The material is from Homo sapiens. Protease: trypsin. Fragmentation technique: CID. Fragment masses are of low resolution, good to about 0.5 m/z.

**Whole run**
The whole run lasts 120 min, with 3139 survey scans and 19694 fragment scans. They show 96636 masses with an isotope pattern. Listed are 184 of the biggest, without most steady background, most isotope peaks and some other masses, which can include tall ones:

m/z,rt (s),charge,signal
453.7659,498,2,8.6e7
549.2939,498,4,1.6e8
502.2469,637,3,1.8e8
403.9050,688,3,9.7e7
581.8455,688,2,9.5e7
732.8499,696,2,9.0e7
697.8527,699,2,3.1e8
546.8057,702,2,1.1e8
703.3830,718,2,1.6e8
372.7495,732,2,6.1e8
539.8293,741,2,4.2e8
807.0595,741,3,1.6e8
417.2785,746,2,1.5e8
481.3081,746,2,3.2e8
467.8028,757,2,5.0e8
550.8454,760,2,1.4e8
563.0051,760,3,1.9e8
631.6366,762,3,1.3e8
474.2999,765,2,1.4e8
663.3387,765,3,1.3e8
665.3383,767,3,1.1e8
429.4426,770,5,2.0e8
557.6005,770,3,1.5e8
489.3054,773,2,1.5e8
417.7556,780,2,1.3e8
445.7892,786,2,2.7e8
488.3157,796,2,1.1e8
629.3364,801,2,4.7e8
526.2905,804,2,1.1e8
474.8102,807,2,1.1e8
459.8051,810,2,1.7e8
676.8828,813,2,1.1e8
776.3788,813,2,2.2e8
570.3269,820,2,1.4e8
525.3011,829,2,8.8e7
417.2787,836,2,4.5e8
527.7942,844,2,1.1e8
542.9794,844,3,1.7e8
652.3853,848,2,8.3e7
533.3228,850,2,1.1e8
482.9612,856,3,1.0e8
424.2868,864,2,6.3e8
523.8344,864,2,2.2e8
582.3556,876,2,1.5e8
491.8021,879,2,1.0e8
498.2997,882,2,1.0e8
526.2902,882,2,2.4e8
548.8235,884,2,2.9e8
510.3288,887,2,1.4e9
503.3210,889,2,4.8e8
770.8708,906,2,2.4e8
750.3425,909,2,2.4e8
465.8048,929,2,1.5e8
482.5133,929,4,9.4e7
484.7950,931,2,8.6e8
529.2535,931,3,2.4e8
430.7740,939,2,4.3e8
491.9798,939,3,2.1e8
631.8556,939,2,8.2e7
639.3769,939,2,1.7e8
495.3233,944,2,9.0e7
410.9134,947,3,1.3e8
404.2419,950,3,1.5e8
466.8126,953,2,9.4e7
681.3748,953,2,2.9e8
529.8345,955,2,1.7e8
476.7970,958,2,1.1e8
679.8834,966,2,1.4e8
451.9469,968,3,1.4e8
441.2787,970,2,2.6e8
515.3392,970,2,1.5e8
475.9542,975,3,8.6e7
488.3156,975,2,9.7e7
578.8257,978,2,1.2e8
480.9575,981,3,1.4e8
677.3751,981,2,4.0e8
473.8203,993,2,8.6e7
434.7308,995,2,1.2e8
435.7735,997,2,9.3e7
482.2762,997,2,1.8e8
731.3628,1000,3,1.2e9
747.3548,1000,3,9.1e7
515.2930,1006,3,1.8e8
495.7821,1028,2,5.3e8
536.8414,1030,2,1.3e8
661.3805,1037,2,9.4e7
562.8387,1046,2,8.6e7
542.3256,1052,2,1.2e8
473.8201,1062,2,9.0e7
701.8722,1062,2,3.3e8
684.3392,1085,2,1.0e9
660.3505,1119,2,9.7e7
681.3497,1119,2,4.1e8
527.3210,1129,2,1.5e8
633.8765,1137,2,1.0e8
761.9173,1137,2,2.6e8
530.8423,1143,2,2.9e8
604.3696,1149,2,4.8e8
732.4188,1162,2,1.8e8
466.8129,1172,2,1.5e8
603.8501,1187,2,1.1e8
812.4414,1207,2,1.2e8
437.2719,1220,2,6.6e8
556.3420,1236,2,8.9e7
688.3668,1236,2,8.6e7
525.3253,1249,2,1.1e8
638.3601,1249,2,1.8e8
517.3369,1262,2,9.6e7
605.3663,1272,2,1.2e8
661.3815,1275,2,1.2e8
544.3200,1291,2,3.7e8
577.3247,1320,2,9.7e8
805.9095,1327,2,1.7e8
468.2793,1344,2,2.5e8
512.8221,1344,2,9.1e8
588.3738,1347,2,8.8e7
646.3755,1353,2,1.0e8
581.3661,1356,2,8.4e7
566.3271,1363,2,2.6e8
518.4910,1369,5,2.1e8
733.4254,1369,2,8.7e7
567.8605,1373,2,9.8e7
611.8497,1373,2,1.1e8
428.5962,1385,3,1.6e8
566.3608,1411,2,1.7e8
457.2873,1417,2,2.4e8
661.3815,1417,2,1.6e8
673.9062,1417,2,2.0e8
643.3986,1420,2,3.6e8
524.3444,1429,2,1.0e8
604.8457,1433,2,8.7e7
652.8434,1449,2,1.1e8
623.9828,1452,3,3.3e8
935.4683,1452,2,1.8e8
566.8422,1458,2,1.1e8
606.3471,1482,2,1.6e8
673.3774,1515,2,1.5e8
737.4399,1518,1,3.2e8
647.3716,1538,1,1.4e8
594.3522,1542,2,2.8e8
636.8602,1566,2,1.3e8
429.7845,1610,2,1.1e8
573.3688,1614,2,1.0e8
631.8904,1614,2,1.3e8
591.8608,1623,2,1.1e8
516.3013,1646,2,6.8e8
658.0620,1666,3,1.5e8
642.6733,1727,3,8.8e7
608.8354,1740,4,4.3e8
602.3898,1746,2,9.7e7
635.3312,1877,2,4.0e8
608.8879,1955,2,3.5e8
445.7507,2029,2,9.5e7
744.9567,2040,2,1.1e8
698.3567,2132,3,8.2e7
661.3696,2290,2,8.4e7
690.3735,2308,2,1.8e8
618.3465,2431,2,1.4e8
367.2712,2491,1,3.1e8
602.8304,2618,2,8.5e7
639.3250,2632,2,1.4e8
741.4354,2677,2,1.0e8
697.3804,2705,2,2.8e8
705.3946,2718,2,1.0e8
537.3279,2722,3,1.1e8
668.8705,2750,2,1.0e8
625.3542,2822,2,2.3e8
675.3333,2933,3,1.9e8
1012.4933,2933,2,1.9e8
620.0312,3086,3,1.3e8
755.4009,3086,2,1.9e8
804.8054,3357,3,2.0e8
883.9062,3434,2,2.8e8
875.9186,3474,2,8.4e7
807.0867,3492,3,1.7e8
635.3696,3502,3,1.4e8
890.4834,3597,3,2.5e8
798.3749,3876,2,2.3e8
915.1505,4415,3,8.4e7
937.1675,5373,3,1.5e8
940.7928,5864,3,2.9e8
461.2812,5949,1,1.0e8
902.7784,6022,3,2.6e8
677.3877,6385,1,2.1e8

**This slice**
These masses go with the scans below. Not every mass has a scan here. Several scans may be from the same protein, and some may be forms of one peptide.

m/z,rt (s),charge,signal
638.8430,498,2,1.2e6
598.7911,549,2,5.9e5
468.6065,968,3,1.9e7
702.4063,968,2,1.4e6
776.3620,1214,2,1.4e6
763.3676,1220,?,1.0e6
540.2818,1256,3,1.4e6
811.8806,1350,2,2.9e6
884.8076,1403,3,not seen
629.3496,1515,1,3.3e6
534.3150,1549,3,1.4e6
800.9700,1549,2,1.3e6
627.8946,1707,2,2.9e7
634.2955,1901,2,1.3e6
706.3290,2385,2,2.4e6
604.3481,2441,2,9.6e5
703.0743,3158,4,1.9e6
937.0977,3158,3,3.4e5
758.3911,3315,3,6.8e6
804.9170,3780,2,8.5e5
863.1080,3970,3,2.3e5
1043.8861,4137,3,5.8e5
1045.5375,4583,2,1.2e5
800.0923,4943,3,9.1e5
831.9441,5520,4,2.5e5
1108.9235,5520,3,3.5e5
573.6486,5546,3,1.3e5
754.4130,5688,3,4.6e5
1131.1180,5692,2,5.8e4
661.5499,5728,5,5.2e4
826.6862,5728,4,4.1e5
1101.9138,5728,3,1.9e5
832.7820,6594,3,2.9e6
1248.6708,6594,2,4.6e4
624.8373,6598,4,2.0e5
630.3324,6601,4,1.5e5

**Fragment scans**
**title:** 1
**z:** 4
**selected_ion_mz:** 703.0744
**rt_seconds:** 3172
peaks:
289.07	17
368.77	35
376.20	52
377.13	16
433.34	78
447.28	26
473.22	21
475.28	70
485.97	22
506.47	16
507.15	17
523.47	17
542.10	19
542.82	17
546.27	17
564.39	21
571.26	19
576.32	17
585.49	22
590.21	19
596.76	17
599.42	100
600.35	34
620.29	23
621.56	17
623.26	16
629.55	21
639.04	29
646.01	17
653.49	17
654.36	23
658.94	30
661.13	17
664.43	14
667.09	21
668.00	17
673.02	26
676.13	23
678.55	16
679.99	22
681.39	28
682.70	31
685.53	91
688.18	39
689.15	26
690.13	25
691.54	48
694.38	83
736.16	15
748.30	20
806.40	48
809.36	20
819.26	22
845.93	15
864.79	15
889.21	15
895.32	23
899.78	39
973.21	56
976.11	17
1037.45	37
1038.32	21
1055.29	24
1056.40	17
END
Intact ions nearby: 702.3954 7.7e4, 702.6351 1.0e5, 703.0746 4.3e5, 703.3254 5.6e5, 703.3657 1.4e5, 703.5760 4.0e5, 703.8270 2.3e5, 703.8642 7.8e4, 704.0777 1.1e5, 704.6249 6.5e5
Annotation: y2 = 289.07; y4 = 475.28; y5 = 661.13; y6 = 748.30; y7 = 895.32; y8 = 1055.29; y13^2 = 806.40; y15^2 = 899.78; y16^2 = 973.21; y17^2 = 1037.45; b5 = 599.42; b6^2 = 368.77; b7^2 = 433.34; b14^2 = 809.36; b17^3 = 688.18; b5 M+1 = 600.35; y8 M+1 = 1056.40
Peptide: [TMT6plex]-AAGGLHEFADSQFGHC[Carbamidomethyl]FSWGENR
Conf.: 0.99
Source protein: Acetyl-CoA carboxylase 1 (ACACA, Q13085)

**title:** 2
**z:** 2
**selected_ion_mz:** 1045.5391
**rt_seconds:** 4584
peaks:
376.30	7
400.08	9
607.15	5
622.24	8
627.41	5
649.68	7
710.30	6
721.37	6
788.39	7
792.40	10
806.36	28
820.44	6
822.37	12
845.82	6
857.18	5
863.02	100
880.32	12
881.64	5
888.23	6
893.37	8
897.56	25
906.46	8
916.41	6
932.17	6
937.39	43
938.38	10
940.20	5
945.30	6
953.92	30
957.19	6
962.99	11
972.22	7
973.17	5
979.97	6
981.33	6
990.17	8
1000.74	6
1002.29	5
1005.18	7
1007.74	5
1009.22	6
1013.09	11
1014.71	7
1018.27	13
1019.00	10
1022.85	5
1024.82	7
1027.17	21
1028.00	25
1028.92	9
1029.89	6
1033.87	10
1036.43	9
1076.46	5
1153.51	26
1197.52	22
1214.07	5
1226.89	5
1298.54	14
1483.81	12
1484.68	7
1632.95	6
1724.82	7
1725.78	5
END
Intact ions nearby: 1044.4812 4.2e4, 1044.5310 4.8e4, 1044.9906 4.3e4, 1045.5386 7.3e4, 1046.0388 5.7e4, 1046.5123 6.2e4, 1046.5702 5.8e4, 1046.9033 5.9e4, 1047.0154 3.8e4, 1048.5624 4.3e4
Annotation: y5 = 607.15; y7 = 792.40; y8 = 893.37; y10 = 1153.51; b2 = 400.08; b5 = 721.37; b6 = 822.37; b7 = 937.39; b9 = 1197.52; b10 = 1298.54; b12 = 1483.81; b14 = 1724.82; p-18^2 = 1036.43; b7 M+1 = 938.38; b12 M+1 = 1484.68; b14 M+1 = 1725.78
Peptide: [TMT6plex]-AVTGYTDPYTGQQISLF
Conf.: 0.99
Source protein: Epiplakin (EPPK1, P58107)

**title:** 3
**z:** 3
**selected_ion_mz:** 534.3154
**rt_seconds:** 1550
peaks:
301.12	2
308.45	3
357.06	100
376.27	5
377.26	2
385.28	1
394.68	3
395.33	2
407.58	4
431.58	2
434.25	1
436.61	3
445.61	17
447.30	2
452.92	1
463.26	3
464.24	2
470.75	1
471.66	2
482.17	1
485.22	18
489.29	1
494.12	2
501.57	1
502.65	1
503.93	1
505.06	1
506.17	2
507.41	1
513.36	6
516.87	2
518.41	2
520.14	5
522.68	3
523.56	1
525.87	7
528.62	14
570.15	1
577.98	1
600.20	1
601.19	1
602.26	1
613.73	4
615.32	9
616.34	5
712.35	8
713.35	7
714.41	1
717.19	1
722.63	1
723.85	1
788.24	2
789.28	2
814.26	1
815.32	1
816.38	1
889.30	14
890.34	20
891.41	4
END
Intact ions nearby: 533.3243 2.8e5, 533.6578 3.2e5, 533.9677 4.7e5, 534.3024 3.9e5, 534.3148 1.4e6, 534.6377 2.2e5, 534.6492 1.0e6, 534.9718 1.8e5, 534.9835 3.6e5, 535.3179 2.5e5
Annotation: y1 = 376.27; y2 = 447.30; y3 = 518.41; y4 = 615.32; y5 = 712.35; y5^2 = 357.06; b6 = 788.24; b6^2 = 394.68; b7 = 889.30; b7^2 = 445.61; b8-18^2 or b8-17^2 = 485.22; p-18^3 = 528.62; y1 M+1 = 377.26
Peptide: [TMT6plex]-TDSLAATPPAAK[TMT6plex]
Conf.: 0.99
Source protein: Insulin receptor substrate 2 (IRS2, Q9Y4H2)

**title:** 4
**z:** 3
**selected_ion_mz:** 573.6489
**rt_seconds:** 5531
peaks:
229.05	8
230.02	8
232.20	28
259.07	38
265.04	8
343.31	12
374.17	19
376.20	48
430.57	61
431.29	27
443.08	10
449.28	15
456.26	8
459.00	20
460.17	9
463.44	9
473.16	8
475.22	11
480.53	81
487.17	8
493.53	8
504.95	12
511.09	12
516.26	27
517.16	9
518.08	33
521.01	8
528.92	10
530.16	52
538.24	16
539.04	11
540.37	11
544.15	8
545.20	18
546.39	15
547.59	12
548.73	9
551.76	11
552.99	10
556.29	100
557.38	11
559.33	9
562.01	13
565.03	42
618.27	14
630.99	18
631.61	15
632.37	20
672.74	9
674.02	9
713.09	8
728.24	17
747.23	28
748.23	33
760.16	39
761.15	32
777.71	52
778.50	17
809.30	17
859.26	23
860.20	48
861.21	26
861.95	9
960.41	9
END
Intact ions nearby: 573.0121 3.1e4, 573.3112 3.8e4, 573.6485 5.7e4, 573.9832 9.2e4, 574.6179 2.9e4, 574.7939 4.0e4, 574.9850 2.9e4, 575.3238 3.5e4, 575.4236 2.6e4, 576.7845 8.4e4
Annotation: y2 = 265.04; y4 = 459.00; y7 = 760.16; y8 = 859.26; y11^2 = 632.37; b2 = 456.26; b2^2 = 229.05; b4 = 747.23; b5 = 860.20; b6^2 = 480.53; b12^2 = 777.71; a3 = 556.29; y8^2 or b5^2 = 430.57; y6 or b9^2 = 630.99; b5 M+1 = 861.21
Peptide: [TMT6plex]-LIQYIVEDGGHVF
Conf.: 0.99
Source protein: Acetyl-CoA carboxylase 1 (ACACA, Q13085)

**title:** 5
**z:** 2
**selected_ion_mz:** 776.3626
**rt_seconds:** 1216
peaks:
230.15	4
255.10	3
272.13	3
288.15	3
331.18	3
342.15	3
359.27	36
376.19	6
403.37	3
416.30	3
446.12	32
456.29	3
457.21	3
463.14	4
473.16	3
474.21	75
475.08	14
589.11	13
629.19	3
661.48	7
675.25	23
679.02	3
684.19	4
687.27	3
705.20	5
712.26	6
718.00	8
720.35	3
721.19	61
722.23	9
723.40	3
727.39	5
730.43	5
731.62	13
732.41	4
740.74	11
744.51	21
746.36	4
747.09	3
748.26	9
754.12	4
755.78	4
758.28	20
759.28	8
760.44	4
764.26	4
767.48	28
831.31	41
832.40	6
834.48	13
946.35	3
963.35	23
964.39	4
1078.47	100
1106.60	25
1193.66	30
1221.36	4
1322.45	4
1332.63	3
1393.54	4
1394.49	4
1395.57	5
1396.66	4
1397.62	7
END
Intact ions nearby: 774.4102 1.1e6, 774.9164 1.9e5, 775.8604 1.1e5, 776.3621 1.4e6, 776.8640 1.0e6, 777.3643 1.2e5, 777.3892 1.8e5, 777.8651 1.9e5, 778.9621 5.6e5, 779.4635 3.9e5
Annotation: y3 = 359.27; y4 = 474.21; y5 = 589.11; y7 = 831.31; y7^2 = 416.30; y8 = 946.35; y9 = 1106.60; y10 = 1221.36; b1 = 331.18; b2 = 446.12; b4 = 721.19; b5 = 834.48; b6 = 963.35; b7 = 1078.47; b8 = 1193.66; b9^2 = 675.25; y3-17 = 342.15; y4-18 = 456.29; b9-17 = 1332.63; p-18^2 = 767.48; y4 M+1 = 475.08; b4 M+1 = 722.23; y7 M+1 = 832.40; b6 M+1 = 964.39
Peptide: [TMT6plex]-TDC[Carbamidomethyl]DIEDDRLA
Conf.: 0.99
Source protein: Acetyl-CoA carboxylase 1 (ACACA, Q13085)

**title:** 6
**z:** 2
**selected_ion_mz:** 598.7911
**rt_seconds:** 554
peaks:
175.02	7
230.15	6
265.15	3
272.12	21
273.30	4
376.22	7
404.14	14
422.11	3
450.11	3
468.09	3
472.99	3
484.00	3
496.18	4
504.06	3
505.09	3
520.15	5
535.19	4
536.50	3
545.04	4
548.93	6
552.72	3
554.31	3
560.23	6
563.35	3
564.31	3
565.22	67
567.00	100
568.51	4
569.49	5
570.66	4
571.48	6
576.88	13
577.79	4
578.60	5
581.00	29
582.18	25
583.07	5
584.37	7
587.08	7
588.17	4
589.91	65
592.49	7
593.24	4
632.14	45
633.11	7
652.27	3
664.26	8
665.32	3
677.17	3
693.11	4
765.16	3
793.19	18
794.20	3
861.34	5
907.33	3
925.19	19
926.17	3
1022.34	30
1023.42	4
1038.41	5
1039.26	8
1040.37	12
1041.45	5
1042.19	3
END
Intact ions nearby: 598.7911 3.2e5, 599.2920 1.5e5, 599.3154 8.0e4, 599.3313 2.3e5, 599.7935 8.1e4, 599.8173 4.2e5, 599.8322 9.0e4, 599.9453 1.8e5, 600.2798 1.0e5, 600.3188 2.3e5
Annotation: y1 = 175.02; y3 = 404.14; y5 = 632.14; b2 = 450.11; b3 = 565.22; b4 = 664.26; b5 = 793.19; b6 = 907.33; b7 = 1022.34; y2-18 = 272.12; a2 = 422.11; p-18^2 = 589.91; y5 M+1 = 633.11; b4 M+1 = 665.32; b5 M+1 = 794.20; b7 M+1 = 1023.42
Peptide: [TMT6plex]-GYDVENDR
Conf.: 0.95
Source protein: Alpha-actinin-4 (ACTN4, O43707)

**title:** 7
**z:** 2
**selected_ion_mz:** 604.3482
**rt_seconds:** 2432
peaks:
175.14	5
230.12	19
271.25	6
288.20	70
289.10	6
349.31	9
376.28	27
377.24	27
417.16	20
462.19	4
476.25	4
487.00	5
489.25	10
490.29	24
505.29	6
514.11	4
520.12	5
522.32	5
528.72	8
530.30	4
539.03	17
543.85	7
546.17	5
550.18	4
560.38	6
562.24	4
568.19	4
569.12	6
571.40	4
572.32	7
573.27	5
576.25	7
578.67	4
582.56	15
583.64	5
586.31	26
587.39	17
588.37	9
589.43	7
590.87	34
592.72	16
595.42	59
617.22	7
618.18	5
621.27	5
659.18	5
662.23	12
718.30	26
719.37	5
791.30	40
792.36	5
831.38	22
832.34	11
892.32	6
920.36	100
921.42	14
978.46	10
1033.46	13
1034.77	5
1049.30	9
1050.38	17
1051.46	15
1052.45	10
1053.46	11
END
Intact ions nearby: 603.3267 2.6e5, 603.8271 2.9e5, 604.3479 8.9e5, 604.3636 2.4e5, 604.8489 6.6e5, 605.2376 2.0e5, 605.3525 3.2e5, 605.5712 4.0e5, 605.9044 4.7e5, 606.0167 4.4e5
Annotation: y1 = 175.14; y2 = 288.20; y3 = 417.16; y4 = 546.17; y5 = 617.22; y6 = 718.30; y7 = 831.38; b1 = 377.24; b2 = 490.29; b4 = 662.23; b5 = 791.30; b6 = 920.36; b7 = 1033.46; y2-17 = 271.25; a1 = 349.31; a2 = 462.19; p-18^2 = 595.42; y6 M+1 = 719.37; b5 M+1 = 792.36; y7 M+1 = 832.34; b6 M+1 = 921.42
Peptide: [TMT6plex]-FITAEELR
Conf.: 0.99
Source protein: Alpha-actinin-4 (ACTN4, O43707)

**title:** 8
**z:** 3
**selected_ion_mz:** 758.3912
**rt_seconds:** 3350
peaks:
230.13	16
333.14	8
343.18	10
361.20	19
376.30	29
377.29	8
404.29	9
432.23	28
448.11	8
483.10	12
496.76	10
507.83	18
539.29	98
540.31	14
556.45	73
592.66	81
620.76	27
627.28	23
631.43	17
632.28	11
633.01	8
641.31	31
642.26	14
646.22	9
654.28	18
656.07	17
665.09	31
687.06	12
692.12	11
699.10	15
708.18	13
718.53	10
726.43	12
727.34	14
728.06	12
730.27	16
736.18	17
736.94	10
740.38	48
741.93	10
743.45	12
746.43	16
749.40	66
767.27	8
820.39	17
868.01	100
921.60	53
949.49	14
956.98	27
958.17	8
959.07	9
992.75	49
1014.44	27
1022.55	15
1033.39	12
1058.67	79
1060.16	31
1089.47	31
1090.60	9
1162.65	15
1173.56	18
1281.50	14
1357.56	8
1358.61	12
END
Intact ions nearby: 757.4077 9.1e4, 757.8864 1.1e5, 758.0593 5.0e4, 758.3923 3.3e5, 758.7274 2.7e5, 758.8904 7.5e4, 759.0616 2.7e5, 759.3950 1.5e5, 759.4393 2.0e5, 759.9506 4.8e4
Annotation: y1 = 376.30; y2 = 539.29; y3 = 654.28; y6^2 = 448.11; y7^2 = 496.76; y9 = 1162.65; y11^2 = 699.10; y12^2 = 727.34; y15^2 = 921.60; y16^2 = 956.98; b1 = 361.20; b2 = 432.23; b5 = 820.39; b8^2 = 556.45; b10 = 1281.50; b10^2 = 641.31; b15^2 = 868.01; b16^2 = 949.49; y4-18 = 749.40; a1 = 333.14; a2 = 404.29; b12^2 or y12-18^2 = 718.53; y1 M+1 = 377.29; y2 M+1 = 540.31
Peptide: [TMT6plex]-MAPYQGPDAVPGALDYK[TMT6plex], carrying a sodium ion in place of a proton (+21.982 Da) at an undetermined site
Conf.: 0.90
Source protein: Alpha-actinin-4 (ACTN4, O43707)

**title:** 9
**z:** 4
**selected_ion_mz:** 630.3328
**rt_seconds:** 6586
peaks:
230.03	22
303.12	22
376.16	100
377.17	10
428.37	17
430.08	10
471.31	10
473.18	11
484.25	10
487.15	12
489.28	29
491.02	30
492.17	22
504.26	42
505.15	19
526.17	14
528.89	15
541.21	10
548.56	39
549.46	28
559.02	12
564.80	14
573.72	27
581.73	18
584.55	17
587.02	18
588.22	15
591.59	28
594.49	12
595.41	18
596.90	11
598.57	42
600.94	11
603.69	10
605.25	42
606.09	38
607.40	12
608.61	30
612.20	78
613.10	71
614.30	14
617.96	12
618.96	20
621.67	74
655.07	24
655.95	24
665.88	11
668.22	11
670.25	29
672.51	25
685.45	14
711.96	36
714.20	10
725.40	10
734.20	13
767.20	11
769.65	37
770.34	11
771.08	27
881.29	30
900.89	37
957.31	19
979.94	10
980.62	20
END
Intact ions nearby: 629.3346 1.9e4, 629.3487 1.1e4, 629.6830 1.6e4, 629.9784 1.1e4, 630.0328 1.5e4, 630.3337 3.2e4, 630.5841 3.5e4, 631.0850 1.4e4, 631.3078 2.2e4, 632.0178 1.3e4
Annotation: y1 = 376.16; y2 = 504.26; y3 = 605.25; y5^2 = 428.37; y10^2 = 734.20; y11^2 = 769.65; b5 = 881.29; b10^2 = 711.96; b13^2 = 900.89; b14^2 = 957.31; y2 M+1 = 505.15
Peptide: [TMT6plex]-FYPEDVAEELIQDITQK[TMT6plex] and a sodium ion in place of a proton (+21.982 Da), position not fixed by the fragments
Conf.: 0.90
Source protein: Ezrin (EZR, P15311)

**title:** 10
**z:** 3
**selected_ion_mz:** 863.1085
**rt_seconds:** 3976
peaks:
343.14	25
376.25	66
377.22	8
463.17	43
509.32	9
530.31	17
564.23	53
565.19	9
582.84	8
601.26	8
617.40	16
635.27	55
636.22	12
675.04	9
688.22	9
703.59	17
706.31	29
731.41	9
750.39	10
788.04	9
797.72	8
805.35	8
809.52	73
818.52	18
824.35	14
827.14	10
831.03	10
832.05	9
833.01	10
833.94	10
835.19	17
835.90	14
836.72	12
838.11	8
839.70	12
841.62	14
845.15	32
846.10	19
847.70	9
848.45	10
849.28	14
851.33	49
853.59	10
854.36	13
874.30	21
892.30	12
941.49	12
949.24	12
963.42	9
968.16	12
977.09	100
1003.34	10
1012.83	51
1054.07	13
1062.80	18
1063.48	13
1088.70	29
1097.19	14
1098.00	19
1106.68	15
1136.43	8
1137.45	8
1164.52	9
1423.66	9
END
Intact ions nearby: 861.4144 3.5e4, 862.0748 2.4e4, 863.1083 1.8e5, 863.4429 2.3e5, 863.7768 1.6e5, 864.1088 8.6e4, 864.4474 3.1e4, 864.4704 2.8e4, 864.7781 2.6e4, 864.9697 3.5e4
Annotation: none made
Peptide: no reliable match

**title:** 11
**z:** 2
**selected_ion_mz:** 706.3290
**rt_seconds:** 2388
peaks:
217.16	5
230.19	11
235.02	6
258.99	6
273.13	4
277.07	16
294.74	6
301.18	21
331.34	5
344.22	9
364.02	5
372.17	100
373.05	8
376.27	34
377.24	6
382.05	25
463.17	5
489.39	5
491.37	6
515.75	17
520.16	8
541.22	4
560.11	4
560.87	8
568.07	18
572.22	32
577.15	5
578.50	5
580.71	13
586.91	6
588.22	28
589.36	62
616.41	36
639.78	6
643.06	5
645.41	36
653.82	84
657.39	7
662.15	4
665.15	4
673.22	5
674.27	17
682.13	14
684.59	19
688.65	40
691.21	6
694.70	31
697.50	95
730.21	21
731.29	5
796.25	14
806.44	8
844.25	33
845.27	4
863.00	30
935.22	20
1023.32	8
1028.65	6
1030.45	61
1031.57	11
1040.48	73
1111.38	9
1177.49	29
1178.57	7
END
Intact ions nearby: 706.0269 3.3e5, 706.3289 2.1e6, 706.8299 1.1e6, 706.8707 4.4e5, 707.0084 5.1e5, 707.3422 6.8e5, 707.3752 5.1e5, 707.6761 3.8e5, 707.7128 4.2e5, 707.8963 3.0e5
Annotation: y2 = 235.02; y3 = 382.05; y4 = 568.07; y5 = 682.13; y6 = 796.25; y8 = 1040.48; y9 = 1111.38; b1 = 301.18; b2 = 372.17; b4 = 616.41; b5 = 730.21; b6 = 844.25; b7 = 1030.45; b8 = 1177.49; y2-18 = 217.16; y3-18 = 364.02; y5-17 = 665.15; y8-17 = 1023.32; a1 = 273.13; a2 = 344.22; a4 = 588.22; p-18^2 = 697.50; b2 M+1 = 373.05; b5 M+1 = 731.29; b6 M+1 = 845.27; b7 M+1 = 1031.57; b8 M+1 = 1178.57
Peptide: [TMT6plex]-AAPFNNWM[Oxidation]ES
Conf.: 0.99
Source protein: Alpha-actinin-4 (ACTN4, O43707)

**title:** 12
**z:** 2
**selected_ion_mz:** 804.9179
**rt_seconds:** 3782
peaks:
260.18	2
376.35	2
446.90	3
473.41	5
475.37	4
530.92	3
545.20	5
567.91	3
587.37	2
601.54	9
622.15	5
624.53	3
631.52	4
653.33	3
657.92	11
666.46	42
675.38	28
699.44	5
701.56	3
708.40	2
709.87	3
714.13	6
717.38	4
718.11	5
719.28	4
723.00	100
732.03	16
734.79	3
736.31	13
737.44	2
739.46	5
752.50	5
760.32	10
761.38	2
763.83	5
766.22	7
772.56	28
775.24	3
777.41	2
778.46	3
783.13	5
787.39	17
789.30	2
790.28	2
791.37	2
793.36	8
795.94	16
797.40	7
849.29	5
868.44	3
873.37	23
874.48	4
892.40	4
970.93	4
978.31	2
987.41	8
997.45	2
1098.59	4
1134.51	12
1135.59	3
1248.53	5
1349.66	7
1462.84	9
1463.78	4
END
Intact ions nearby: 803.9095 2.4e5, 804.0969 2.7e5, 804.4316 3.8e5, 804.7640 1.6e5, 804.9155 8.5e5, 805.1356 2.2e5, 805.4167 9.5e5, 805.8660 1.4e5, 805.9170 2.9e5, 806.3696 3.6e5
Annotation: y2 = 260.18; y6 = 736.31; b4 = 760.32; b5 = 873.37; b6 = 987.41; b7 = 1134.51; b8 = 1248.53; b9 = 1349.66; b10 = 1462.84; p-18^2 = 795.94; y6 M+1 = 737.44; b4 M+1 = 761.38; b5 M+1 = 874.48; b7 M+1 = 1135.59; b10 M+1 = 1463.78
Peptide: [TMT6plex]-C[Carbamidomethyl]QLEINFNTLQ
Conf.: 0.99
Source protein: Alpha-actinin-4 (ACTN4, O43707) (or a close relative)

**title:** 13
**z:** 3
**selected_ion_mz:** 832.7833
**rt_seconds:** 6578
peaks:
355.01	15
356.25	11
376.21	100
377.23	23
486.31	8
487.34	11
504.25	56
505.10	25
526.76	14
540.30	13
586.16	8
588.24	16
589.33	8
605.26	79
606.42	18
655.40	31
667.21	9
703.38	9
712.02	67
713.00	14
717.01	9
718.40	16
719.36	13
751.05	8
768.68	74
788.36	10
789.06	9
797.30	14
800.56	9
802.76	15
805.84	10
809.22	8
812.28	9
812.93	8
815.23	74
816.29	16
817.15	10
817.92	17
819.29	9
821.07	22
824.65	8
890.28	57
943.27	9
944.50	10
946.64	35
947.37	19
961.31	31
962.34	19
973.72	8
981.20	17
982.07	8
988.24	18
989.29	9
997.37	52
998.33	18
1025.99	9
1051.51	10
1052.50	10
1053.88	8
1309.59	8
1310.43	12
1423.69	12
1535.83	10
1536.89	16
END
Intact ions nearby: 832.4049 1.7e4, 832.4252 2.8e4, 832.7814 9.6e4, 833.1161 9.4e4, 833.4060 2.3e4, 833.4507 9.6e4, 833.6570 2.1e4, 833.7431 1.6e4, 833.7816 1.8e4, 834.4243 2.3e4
Relative to scan 9, the neutral mass is about 21.97 Da lighter. The peaks in common include that scan's b10^2, y1, y2 and y3. Shifted by that mass, divided by the ion's charge: that scan's b13^2 to 890.28, b14^2 to 946.64.
Annotation: y1 = 376.21; y2 = 504.25; y3 = 605.26; y4 = 718.40; y6 = 961.31; b2 = 540.30; b7 = 1051.51; b9 = 1309.59; b9^2 = 655.40; b10^2 = 712.02; b11 = 1535.83; b11^2 = 768.68; b13^2 = 890.28; b14^2 = 946.64; b15^2 = 997.37; y2-18 = 486.31; y2-17 = 487.34; y6-17 = 944.50; y2 M+1 = 505.10; y3 M+1 = 606.42; y6 M+1 = 962.34
Peptide: [TMT6plex]-FYPEDVAEELIQDITQK[TMT6plex]
Conf.: 0.99
Source protein: Ezrin (EZR, P15311)

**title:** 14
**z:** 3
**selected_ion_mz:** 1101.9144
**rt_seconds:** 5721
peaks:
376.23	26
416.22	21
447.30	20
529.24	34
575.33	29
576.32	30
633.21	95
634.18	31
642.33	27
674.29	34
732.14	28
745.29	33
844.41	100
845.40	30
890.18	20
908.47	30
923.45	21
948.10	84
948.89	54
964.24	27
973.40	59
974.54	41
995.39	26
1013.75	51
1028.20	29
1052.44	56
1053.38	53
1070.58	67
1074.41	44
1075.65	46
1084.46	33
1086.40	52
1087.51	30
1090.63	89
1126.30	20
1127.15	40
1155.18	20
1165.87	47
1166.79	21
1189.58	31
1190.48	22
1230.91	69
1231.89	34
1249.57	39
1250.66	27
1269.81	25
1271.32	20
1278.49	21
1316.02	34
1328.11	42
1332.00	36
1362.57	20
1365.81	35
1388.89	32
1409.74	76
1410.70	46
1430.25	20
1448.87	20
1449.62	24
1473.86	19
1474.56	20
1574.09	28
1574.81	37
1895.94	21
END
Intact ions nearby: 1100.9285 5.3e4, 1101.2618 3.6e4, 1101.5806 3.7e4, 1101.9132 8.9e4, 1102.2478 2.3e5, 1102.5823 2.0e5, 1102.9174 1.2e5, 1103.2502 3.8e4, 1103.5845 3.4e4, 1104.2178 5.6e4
Annotation: y1 = 376.23; y2 = 447.30; y3 = 575.33; y4 = 674.29; y5 = 745.29; y6 = 908.47; y7 = 995.39; y8 = 1052.44; y10 = 1278.49; y12 = 1448.87; y16^2 = 948.10; y17^2 = 1028.20; y20^2 = 1230.91; y22^2 = 1332.00; b2 = 416.22; b3 = 529.24; b4 = 642.33; b6 = 844.41; b7 = 973.40; b8 = 1086.40; b9 = 1249.57; b10 = 1409.74; b15^2 = 964.24; b16^2 = 1013.75; b18^2 = 1126.30; b19^2 = 1155.18; b22^2 = 1316.02; b20-18^2 = 1189.58; b21-18^2 = 1271.32; y19^2 or y9 = 1165.87; b6 M+1 = 845.40; b7 M+1 = 974.54; b8 M+1 = 1087.51; b9 M+1 = 1250.66; b10 M+1 = 1410.70
Peptide: [TMT6plex]-EGILSDEIYC[Carbamidomethyl]PPETAVLLGSYAVQAK[TMT6plex] with a sodium ion in place of a proton (+21.982 Da); the site is not settled
Conf.: 0.90
Source protein: Ezrin (EZR, P15311)

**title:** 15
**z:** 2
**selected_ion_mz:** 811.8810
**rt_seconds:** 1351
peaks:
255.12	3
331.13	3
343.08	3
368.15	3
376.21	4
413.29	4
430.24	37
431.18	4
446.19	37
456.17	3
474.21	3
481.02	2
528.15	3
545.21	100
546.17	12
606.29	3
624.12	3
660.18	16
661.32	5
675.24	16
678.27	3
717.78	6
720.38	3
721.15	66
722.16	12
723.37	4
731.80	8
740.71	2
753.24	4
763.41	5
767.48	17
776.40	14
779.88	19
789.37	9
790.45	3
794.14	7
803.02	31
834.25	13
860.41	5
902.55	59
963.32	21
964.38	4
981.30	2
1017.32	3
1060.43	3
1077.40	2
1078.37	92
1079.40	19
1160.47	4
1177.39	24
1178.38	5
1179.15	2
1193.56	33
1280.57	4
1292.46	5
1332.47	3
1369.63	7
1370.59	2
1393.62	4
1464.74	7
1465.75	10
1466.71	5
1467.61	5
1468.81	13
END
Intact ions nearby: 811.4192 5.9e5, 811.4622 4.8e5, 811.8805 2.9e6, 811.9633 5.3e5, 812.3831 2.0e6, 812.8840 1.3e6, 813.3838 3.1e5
Against scan 5, this peptide measures about 71.04 Da heavier. The peaks in common include scan 5's b1, b2, b4, b5, b6, b7, b8 and b9^2. Shifted by that mass: that scan's y3 to 430.24 (y4 here), y4 to 545.21 (y5 here), y5 to 660.18 (y6 here), y7 to 902.55 (y8 here), y8 to 1017.32 (y9 here).
Annotation: y4 = 430.24; y5 = 545.21; y6 = 660.18; y7 = 789.37; y8 = 902.55; y9 = 1017.32; y10 = 1177.39; y11 = 1292.46; b1 = 331.13; b2 = 446.19; b3 = 606.29; b4 = 721.15; b5 = 834.25; b6 = 963.32; b7 = 1078.37; b8 = 1193.56; b9^2 = 675.24; b10^2 = 731.80; b11^2 = 767.48; y4-17 = 413.29; y5-17 = 528.15; y10-17 = 1160.47; b7-18 = 1060.43; b9-17 = 1332.47; p-18^2 = 803.02; y4 M+1 = 431.18; y5 M+1 = 546.17; y6 M+1 = 661.32; b4 M+1 = 722.16; y7 M+1 = 790.45; b6 M+1 = 964.38; b7 M+1 = 1079.40; y10 M+1 = 1178.38
Peptide: [TMT6plex]-TDC[Carbamidomethyl]DIEDDRLAA
Conf.: 0.99
Source protein: Acetyl-CoA carboxylase 1 (ACACA, Q13085)

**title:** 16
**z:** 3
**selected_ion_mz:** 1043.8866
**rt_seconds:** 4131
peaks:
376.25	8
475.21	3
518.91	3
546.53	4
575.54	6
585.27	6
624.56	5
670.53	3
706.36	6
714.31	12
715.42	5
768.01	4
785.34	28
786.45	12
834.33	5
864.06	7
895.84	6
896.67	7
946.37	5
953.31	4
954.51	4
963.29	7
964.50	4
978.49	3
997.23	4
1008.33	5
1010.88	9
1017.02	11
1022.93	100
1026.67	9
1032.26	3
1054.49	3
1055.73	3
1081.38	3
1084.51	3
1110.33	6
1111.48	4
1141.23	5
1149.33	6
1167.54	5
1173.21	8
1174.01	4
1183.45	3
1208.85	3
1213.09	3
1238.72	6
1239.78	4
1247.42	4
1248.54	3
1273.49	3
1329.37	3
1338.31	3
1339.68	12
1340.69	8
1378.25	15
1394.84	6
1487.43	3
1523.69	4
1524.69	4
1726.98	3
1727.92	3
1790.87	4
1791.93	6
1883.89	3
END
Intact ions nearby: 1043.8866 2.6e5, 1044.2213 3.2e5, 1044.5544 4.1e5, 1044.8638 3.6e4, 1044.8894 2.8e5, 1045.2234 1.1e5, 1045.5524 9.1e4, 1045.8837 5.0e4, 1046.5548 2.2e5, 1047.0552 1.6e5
Annotation: y1 = 376.25; y2 = 475.21; y4 = 706.36; y5 = 834.33; y6 = 963.29; y7 = 1110.33; y8 = 1247.42; y10 = 1523.69; y13 = 1790.87; y13^2 = 895.84; y19^2 = 1173.21; b3 = 585.27; b4 = 714.31; b5 = 785.34; b7 = 953.31; b8 = 1054.49; b9 = 1167.54; b10 = 1238.72; b11 = 1339.68; b17^2 = 1010.88; b4 M+1 = 715.42; b5 M+1 = 786.45; y7 M+1 = 1111.48; b10 M+1 = 1239.78; y8 M+1 = 1248.54; b11 M+1 = 1340.69; y10 M+1 = 1524.69
Peptide: [TMT6plex]-IIEEAPATIATPAVFEHM[Oxidation]EQC[Carbamidomethyl]AVK[TMT6plex]
Conf.: 0.99
Source protein: Acetyl-CoA carboxylase 1 (ACACA, Q13085)

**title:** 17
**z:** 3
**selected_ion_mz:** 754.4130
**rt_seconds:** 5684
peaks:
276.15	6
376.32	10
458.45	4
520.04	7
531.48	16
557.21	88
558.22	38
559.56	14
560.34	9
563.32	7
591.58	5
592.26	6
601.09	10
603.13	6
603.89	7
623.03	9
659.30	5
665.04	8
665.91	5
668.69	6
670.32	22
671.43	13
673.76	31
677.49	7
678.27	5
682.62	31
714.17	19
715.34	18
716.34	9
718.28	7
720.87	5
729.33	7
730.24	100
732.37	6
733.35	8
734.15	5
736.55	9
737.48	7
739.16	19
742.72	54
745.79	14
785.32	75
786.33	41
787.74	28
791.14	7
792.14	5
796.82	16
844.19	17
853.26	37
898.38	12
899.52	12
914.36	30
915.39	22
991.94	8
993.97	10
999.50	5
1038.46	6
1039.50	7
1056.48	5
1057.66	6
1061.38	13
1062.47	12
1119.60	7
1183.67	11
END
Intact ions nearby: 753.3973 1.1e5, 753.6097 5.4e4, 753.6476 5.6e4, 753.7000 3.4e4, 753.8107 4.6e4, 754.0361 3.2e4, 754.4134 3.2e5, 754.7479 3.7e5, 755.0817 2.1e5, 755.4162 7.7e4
Annotation: y2 = 276.15; y5 = 557.21; y6 = 670.32; y8 = 898.38; y9 = 999.50; y10 = 1056.48; b4 = 714.17; b6 = 914.36; b7 = 1061.38; b9^2 = 603.13; b11^2 = 682.62; b13^2 = 796.82; b14^2 = 853.26; b17^2 = 993.97; y10-18 = 1038.46; y10-17 = 1039.50; y11-18^2 = 563.32; b3 or y12^2 = 601.09; y14^2 or b12^2 = 739.16; y7 or b5 = 785.32; b13-18^2 or b13-17^2 = 787.74; y5 M+1 = 558.22; b6 M+1 = 915.39
Peptide: [TMT6plex]-EELLAEFGSGTLDLPALTR
Conf.: 0.99
Source protein: Epiplakin (EPPK1, P58107)

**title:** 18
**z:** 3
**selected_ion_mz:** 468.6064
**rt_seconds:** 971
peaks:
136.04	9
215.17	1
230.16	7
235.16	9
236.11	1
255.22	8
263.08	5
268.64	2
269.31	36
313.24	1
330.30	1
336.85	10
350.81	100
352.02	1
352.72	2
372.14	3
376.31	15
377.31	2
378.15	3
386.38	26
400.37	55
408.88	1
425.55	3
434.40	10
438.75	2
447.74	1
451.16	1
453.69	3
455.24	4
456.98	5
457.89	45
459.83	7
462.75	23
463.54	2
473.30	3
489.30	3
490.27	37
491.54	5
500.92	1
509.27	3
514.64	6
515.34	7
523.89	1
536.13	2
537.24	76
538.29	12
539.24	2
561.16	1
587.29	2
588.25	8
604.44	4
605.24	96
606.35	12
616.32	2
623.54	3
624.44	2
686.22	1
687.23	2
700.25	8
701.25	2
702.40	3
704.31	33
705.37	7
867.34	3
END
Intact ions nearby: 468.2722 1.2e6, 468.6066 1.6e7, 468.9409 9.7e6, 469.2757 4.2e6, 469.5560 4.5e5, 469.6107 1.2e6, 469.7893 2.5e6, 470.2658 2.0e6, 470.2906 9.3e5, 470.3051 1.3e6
Annotation: y1 = 376.31; y2 = 490.27; y3 = 605.24; y4 = 704.31; y4^2 = 352.72; y5 = 867.34; y5^2 = 434.40; b3 = 537.24; b3^2 = 269.31; b4 = 700.25; b4^2 = 350.81; b5^2 = 400.37; b6^2 = 457.89; b7^2 = 514.64; y2-17 = 473.30; y3-18 = 587.29; y3-17 = 588.25; a2 = 372.14; a3 = 509.27; p-18^3 = 462.75; immonium Y = 136.04; y1 M+1 = 377.31; b3 M+1 = 538.29; y3 M+1 = 606.35; b4 M+1 = 701.25; y4 M+1 = 705.37
Peptide: [TMT6plex]-GLHYVDNK[TMT6plex]
Conf.: 0.99
Source protein: Ezrin (EZR, P15311)

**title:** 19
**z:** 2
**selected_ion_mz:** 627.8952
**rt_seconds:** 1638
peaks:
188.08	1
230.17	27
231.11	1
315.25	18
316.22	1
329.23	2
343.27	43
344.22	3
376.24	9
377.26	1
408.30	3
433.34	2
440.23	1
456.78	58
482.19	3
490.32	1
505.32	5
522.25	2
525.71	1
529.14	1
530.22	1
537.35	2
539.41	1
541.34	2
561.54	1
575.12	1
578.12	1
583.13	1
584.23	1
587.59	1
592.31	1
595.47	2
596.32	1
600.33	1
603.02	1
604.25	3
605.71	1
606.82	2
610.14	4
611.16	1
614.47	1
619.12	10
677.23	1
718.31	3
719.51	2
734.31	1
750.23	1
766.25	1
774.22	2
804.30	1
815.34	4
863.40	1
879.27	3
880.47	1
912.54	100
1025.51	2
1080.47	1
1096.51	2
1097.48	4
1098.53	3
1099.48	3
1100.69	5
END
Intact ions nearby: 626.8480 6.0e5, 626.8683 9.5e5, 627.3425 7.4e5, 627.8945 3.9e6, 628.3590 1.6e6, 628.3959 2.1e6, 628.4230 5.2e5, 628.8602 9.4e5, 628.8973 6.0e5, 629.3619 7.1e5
Annotation: y1 = 376.24; y2 = 505.32; y3 = 604.25; y4 = 718.31; y5 = 815.34; y5^2 = 408.30; y6 = 912.54; y6^2 = 456.78; b1 = 343.27; b6 = 879.27; a1 = 315.25; p-18^2 = 619.12; y1 M+1 = 377.26
Peptide: [TMT6plex]-IPPNVEK[TMT6plex]
Conf.: 0.99
Source protein: Acetyl-CoA carboxylase 1 (ACACA, Q13085)

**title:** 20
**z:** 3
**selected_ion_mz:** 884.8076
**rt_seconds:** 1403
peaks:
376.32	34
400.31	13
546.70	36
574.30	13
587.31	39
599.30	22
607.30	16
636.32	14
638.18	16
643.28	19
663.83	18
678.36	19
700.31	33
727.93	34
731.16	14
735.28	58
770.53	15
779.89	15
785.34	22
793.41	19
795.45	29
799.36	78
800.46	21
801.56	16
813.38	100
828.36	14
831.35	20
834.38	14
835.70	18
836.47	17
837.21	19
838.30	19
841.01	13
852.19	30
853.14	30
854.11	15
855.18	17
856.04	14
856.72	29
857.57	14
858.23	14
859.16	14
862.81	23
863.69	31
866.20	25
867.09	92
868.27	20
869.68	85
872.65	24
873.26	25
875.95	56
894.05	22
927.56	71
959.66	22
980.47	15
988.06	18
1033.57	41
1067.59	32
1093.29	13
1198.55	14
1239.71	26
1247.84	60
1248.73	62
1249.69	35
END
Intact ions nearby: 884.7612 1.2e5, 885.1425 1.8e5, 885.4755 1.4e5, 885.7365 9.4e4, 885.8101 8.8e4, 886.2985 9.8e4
Annotation: y1 = 376.32; y4 = 678.36; y5 = 735.28; y6 = 866.20; y7 = 980.47; y9 = 1198.55; y14^2 = 927.56; y16^2 = 1033.57; b1 = 587.31; b3 = 799.36; b3^2 = 400.31; b6^2 = 607.30; b8^2 = 727.93; b9^2 = 793.41; b10^2 = 837.21; b11^2 = 894.05; b12^2 = 959.66; b13^2 = 988.06; y3-17 = 574.30; y10^2 or b7^2 = 663.83; y8 or b5-17 = 1067.59; b3 M+1 = 800.46
Peptide: [TMT6plex]-K[TMT6plex]PDREEIQMSNMGSNTK[TMT6plex]
Conf.: 0.99
Source protein: Catenin delta-1 (CTNND1, O60716)

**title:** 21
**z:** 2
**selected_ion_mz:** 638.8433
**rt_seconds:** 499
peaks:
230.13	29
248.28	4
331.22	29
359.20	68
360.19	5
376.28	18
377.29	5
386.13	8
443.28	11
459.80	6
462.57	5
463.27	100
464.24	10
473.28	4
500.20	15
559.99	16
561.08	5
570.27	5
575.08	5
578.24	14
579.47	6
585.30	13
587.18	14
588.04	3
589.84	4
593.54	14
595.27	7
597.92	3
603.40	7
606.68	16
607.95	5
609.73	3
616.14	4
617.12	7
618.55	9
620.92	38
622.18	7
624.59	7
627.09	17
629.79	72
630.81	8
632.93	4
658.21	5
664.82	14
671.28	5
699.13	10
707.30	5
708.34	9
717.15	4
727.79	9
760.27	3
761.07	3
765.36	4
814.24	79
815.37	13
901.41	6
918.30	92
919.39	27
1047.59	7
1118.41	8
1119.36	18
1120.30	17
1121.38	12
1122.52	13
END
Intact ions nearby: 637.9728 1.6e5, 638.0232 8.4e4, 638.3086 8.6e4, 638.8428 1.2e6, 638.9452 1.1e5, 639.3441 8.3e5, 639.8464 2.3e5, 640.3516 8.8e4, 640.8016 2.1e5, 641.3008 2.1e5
Annotation: y1 = 376.28; y2 = 463.27; y3 = 578.24; y4 = 707.30; y6 = 918.30; y6^2 = 459.80; b1 = 359.20; b3 = 570.27; b4 = 699.13; b5 = 814.24; a1 = 331.22; a4 = 671.28; p-18^2 = 629.79; b1 M+1 = 360.19; y1 M+1 = 377.29; y2 M+1 = 464.24; b5 M+1 = 815.37; y6 M+1 = 919.39
Peptide: [TMT6plex]-EPNEDSK[TMT6plex]
Conf.: 0.95
Source protein: Splicing regulator ARVCF (ARVCF, O00192)

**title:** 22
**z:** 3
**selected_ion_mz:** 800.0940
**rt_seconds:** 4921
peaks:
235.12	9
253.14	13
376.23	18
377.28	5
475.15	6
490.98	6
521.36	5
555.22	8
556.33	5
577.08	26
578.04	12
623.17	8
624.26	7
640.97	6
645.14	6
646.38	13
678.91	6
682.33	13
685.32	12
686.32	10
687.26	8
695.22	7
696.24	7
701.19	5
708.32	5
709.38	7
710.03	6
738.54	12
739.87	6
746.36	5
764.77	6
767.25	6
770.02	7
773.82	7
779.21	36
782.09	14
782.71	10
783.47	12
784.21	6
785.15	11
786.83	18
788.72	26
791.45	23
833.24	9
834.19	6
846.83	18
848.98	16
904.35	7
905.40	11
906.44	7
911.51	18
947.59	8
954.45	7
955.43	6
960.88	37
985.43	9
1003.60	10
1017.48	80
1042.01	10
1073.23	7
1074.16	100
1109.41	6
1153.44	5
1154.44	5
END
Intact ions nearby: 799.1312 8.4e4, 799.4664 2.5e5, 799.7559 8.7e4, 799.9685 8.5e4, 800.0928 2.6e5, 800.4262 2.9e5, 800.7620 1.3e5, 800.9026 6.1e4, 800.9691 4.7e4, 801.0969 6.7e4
Annotation: y2 = 253.14; y11^2 = 623.17; y14^2 = 783.47; b5 = 833.24; b7^2 = 521.36; b8 = 1154.44; b9^2 = 646.38; b10^2 = 682.33; b11^2 = 738.54; b13^2 = 846.83; b15^2 = 960.88; b16^2 = 1017.48; y2-18 = 235.12; y8-18 = 905.40; y8-18 M+1 = 906.44
Peptide: [TMT6plex]-M[Oxidation]EIVDHALHALTDEVIIPH
Conf.: 0.98
Source protein: Catenin delta-1 (CTNND1, O60716)

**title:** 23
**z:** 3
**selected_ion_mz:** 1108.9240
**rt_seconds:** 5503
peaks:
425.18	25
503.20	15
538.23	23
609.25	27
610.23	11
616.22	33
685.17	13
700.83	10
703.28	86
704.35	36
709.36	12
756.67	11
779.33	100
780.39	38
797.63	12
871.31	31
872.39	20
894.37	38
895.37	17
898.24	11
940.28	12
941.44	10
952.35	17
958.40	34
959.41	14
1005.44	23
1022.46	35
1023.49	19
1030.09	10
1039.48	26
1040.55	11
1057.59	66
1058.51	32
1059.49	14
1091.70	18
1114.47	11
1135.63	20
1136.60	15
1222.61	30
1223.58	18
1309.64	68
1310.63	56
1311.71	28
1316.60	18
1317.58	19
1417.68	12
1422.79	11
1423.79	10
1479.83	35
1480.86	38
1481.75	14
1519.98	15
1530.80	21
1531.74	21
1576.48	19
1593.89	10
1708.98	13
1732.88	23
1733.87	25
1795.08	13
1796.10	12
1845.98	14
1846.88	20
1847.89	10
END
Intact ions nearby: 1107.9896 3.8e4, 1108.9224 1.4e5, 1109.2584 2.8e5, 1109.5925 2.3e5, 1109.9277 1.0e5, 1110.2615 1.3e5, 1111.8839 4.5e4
Annotation: y3 = 425.18; y4 = 538.23; y5 = 609.25; y7 = 779.33; y8 = 894.37; y9 = 1022.46; y10 = 1135.63; y11 = 1222.61; y12 = 1309.64; y13 = 1422.79; y14 = 1479.83; y22^3 = 756.67; b3 = 503.20; b4 = 616.22; b5 = 703.28; b7 = 871.31; b8 = 958.40; b9 = 1057.59; b10 = 1114.47; b12 = 1316.60; b13 = 1417.68; b14 = 1530.80; b16 = 1732.88; b17 = 1845.98; b18^2 = 952.35; b9-18 = 1039.48; y9-17 or y19^2 = 1005.44; y5 M+1 = 610.23; b5 M+1 = 704.35; y7 M+1 = 780.39; b7 M+1 = 872.39; y8 M+1 = 895.37; b8 M+1 = 959.41; y9 M+1 = 1023.49; b9-18 M+1 = 1040.55; b9 M+1 = 1058.51; y10 M+1 = 1136.60; y11 M+1 = 1223.58; y12 M+1 = 1310.63; y13 M+1 = 1423.79; y14 M+1 = 1480.86; b14 M+1 = 1531.74; b16 M+1 = 1733.87
Peptide: [TMT6plex]-EGSLSPASVGSDTLSDLGISSLQDGLALHIR
Conf.: 0.99
Source protein: Acetyl-CoA carboxylase 1 (ACACA, Q13085)

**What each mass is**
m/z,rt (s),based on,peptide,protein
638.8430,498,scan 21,[TMT6plex]-EPNEDSK[TMT6plex],ARVCF
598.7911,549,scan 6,[TMT6plex]-GYDVENDR,ACTN4
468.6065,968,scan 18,[TMT6plex]-GLHYVDNK[TMT6plex],EZR
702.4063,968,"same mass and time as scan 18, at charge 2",[TMT6plex]-GLHYVDNK[TMT6plex],EZR
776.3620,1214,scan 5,[TMT6plex]-TDC[Carbamidomethyl]DIEDDRLA,ACACA
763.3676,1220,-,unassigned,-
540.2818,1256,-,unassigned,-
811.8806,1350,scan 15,[TMT6plex]-TDC[Carbamidomethyl]DIEDDRLAA,ACACA
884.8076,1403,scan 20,[TMT6plex]-K[TMT6plex]PDREEIQMSNMGSNTK[TMT6plex],CTNND1
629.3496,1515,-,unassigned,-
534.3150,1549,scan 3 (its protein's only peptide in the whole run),[TMT6plex]-TDSLAATPPAAK[TMT6plex],IRS2 (rests on one peptide)
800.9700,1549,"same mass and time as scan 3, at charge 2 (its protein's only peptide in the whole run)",[TMT6plex]-TDSLAATPPAAK[TMT6plex],IRS2 (rests on one peptide)
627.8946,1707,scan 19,[TMT6plex]-IPPNVEK[TMT6plex],ACACA
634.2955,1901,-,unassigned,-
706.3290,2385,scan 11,[TMT6plex]-AAPFNNWM[Oxidation]ES,ACTN4
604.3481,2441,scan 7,[TMT6plex]-FITAEELR,ACTN4
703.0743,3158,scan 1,[TMT6plex]-AAGGLHEFADSQFGHC[Carbamidomethyl]FSWGENR,ACACA
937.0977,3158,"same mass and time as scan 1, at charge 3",[TMT6plex]-AAGGLHEFADSQFGHC[Carbamidomethyl]FSWGENR,ACACA
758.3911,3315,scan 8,"[TMT6plex]-MAPYQGPDAVPGALDYK[TMT6plex] plus a sodium ion in place of a proton (+21.982 Da), site not determined",ACTN4
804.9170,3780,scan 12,[TMT6plex]-C[Carbamidomethyl]QLEINFNTLQ,ACTN4 (or a close relative)
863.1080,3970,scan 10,unassigned,-
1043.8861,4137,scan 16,[TMT6plex]-IIEEAPATIATPAVFEHM[Oxidation]EQC[Carbamidomethyl]AVK[TMT6plex],ACACA
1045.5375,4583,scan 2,[TMT6plex]-AVTGYTDPYTGQQISLF,EPPK1
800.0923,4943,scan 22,[TMT6plex]-M[Oxidation]EIVDHALHALTDEVIIPH,CTNND1
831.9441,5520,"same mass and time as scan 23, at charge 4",[TMT6plex]-EGSLSPASVGSDTLSDLGISSLQDGLALHIR,ACACA
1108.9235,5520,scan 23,[TMT6plex]-EGSLSPASVGSDTLSDLGISSLQDGLALHIR,ACACA
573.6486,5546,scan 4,[TMT6plex]-LIQYIVEDGGHVF,ACACA
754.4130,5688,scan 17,[TMT6plex]-EELLAEFGSGTLDLPALTR,EPPK1
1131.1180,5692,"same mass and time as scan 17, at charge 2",[TMT6plex]-EELLAEFGSGTLDLPALTR,EPPK1
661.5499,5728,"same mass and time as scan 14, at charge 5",[TMT6plex]-EGILSDEIYC[Carbamidomethyl]PPETAVLLGSYAVQAK[TMT6plex] with a sodium ion in place of a proton (+21.982 Da); the site is not settled,EZR
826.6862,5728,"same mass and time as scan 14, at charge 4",[TMT6plex]-EGILSDEIYC[Carbamidomethyl]PPETAVLLGSYAVQAK[TMT6plex] + a sodium ion in place of a proton (+21.982 Da) (site open),EZR
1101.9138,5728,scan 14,[TMT6plex]-EGILSDEIYC[Carbamidomethyl]PPETAVLLGSYAVQAK[TMT6plex] + a sodium ion in place of a proton (+21.982 Da) (site open),EZR
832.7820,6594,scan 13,[TMT6plex]-FYPEDVAEELIQDITQK[TMT6plex],EZR
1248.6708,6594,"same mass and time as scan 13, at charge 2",[TMT6plex]-FYPEDVAEELIQDITQK[TMT6plex],EZR
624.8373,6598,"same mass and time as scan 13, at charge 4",[TMT6plex]-FYPEDVAEELIQDITQK[TMT6plex],EZR
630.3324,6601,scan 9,"[TMT6plex]-FYPEDVAEELIQDITQK[TMT6plex] and a sodium ion in place of a proton (+21.982 Da), position not fixed by the fragments",EZR

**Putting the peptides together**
- Scans 1, 4, 5, 15, 16, 19 and 23: 7 peptides of Acetyl-CoA carboxylase 1 (ACACA, Q13085). These scans cover residues 46-76, 387-410, 545-567, 762-774, 910-916 and 1295-1306 of its 2346 residues.
- Scans 2 and 17: 2 peptides of Epiplakin (EPPK1, P58107). These scans cover residues 687-703 and 2551-2569 of its 5088 residues.
- Scans 6, 7, 8, 11 and 12: 5 peptides of Alpha-actinin-4 (ACTN4, O43707). These scans cover residues 351-361, 537-546, 798-805, 861-868 and 883-899 of its 911 residues. 1 of the peptides could also come from a close relative.
- Scans 9, 13, 14 and 18: 3 peptides of Ezrin (EZR, P15311). These scans cover residues 46-53, 84-100 and 108-133 of its 586 residues.
- Scans 20 and 22: 2 peptides of Catenin delta-1 (CTNND1, O60716). These scans cover residues 487-505 and 882-898 of its 968 residues.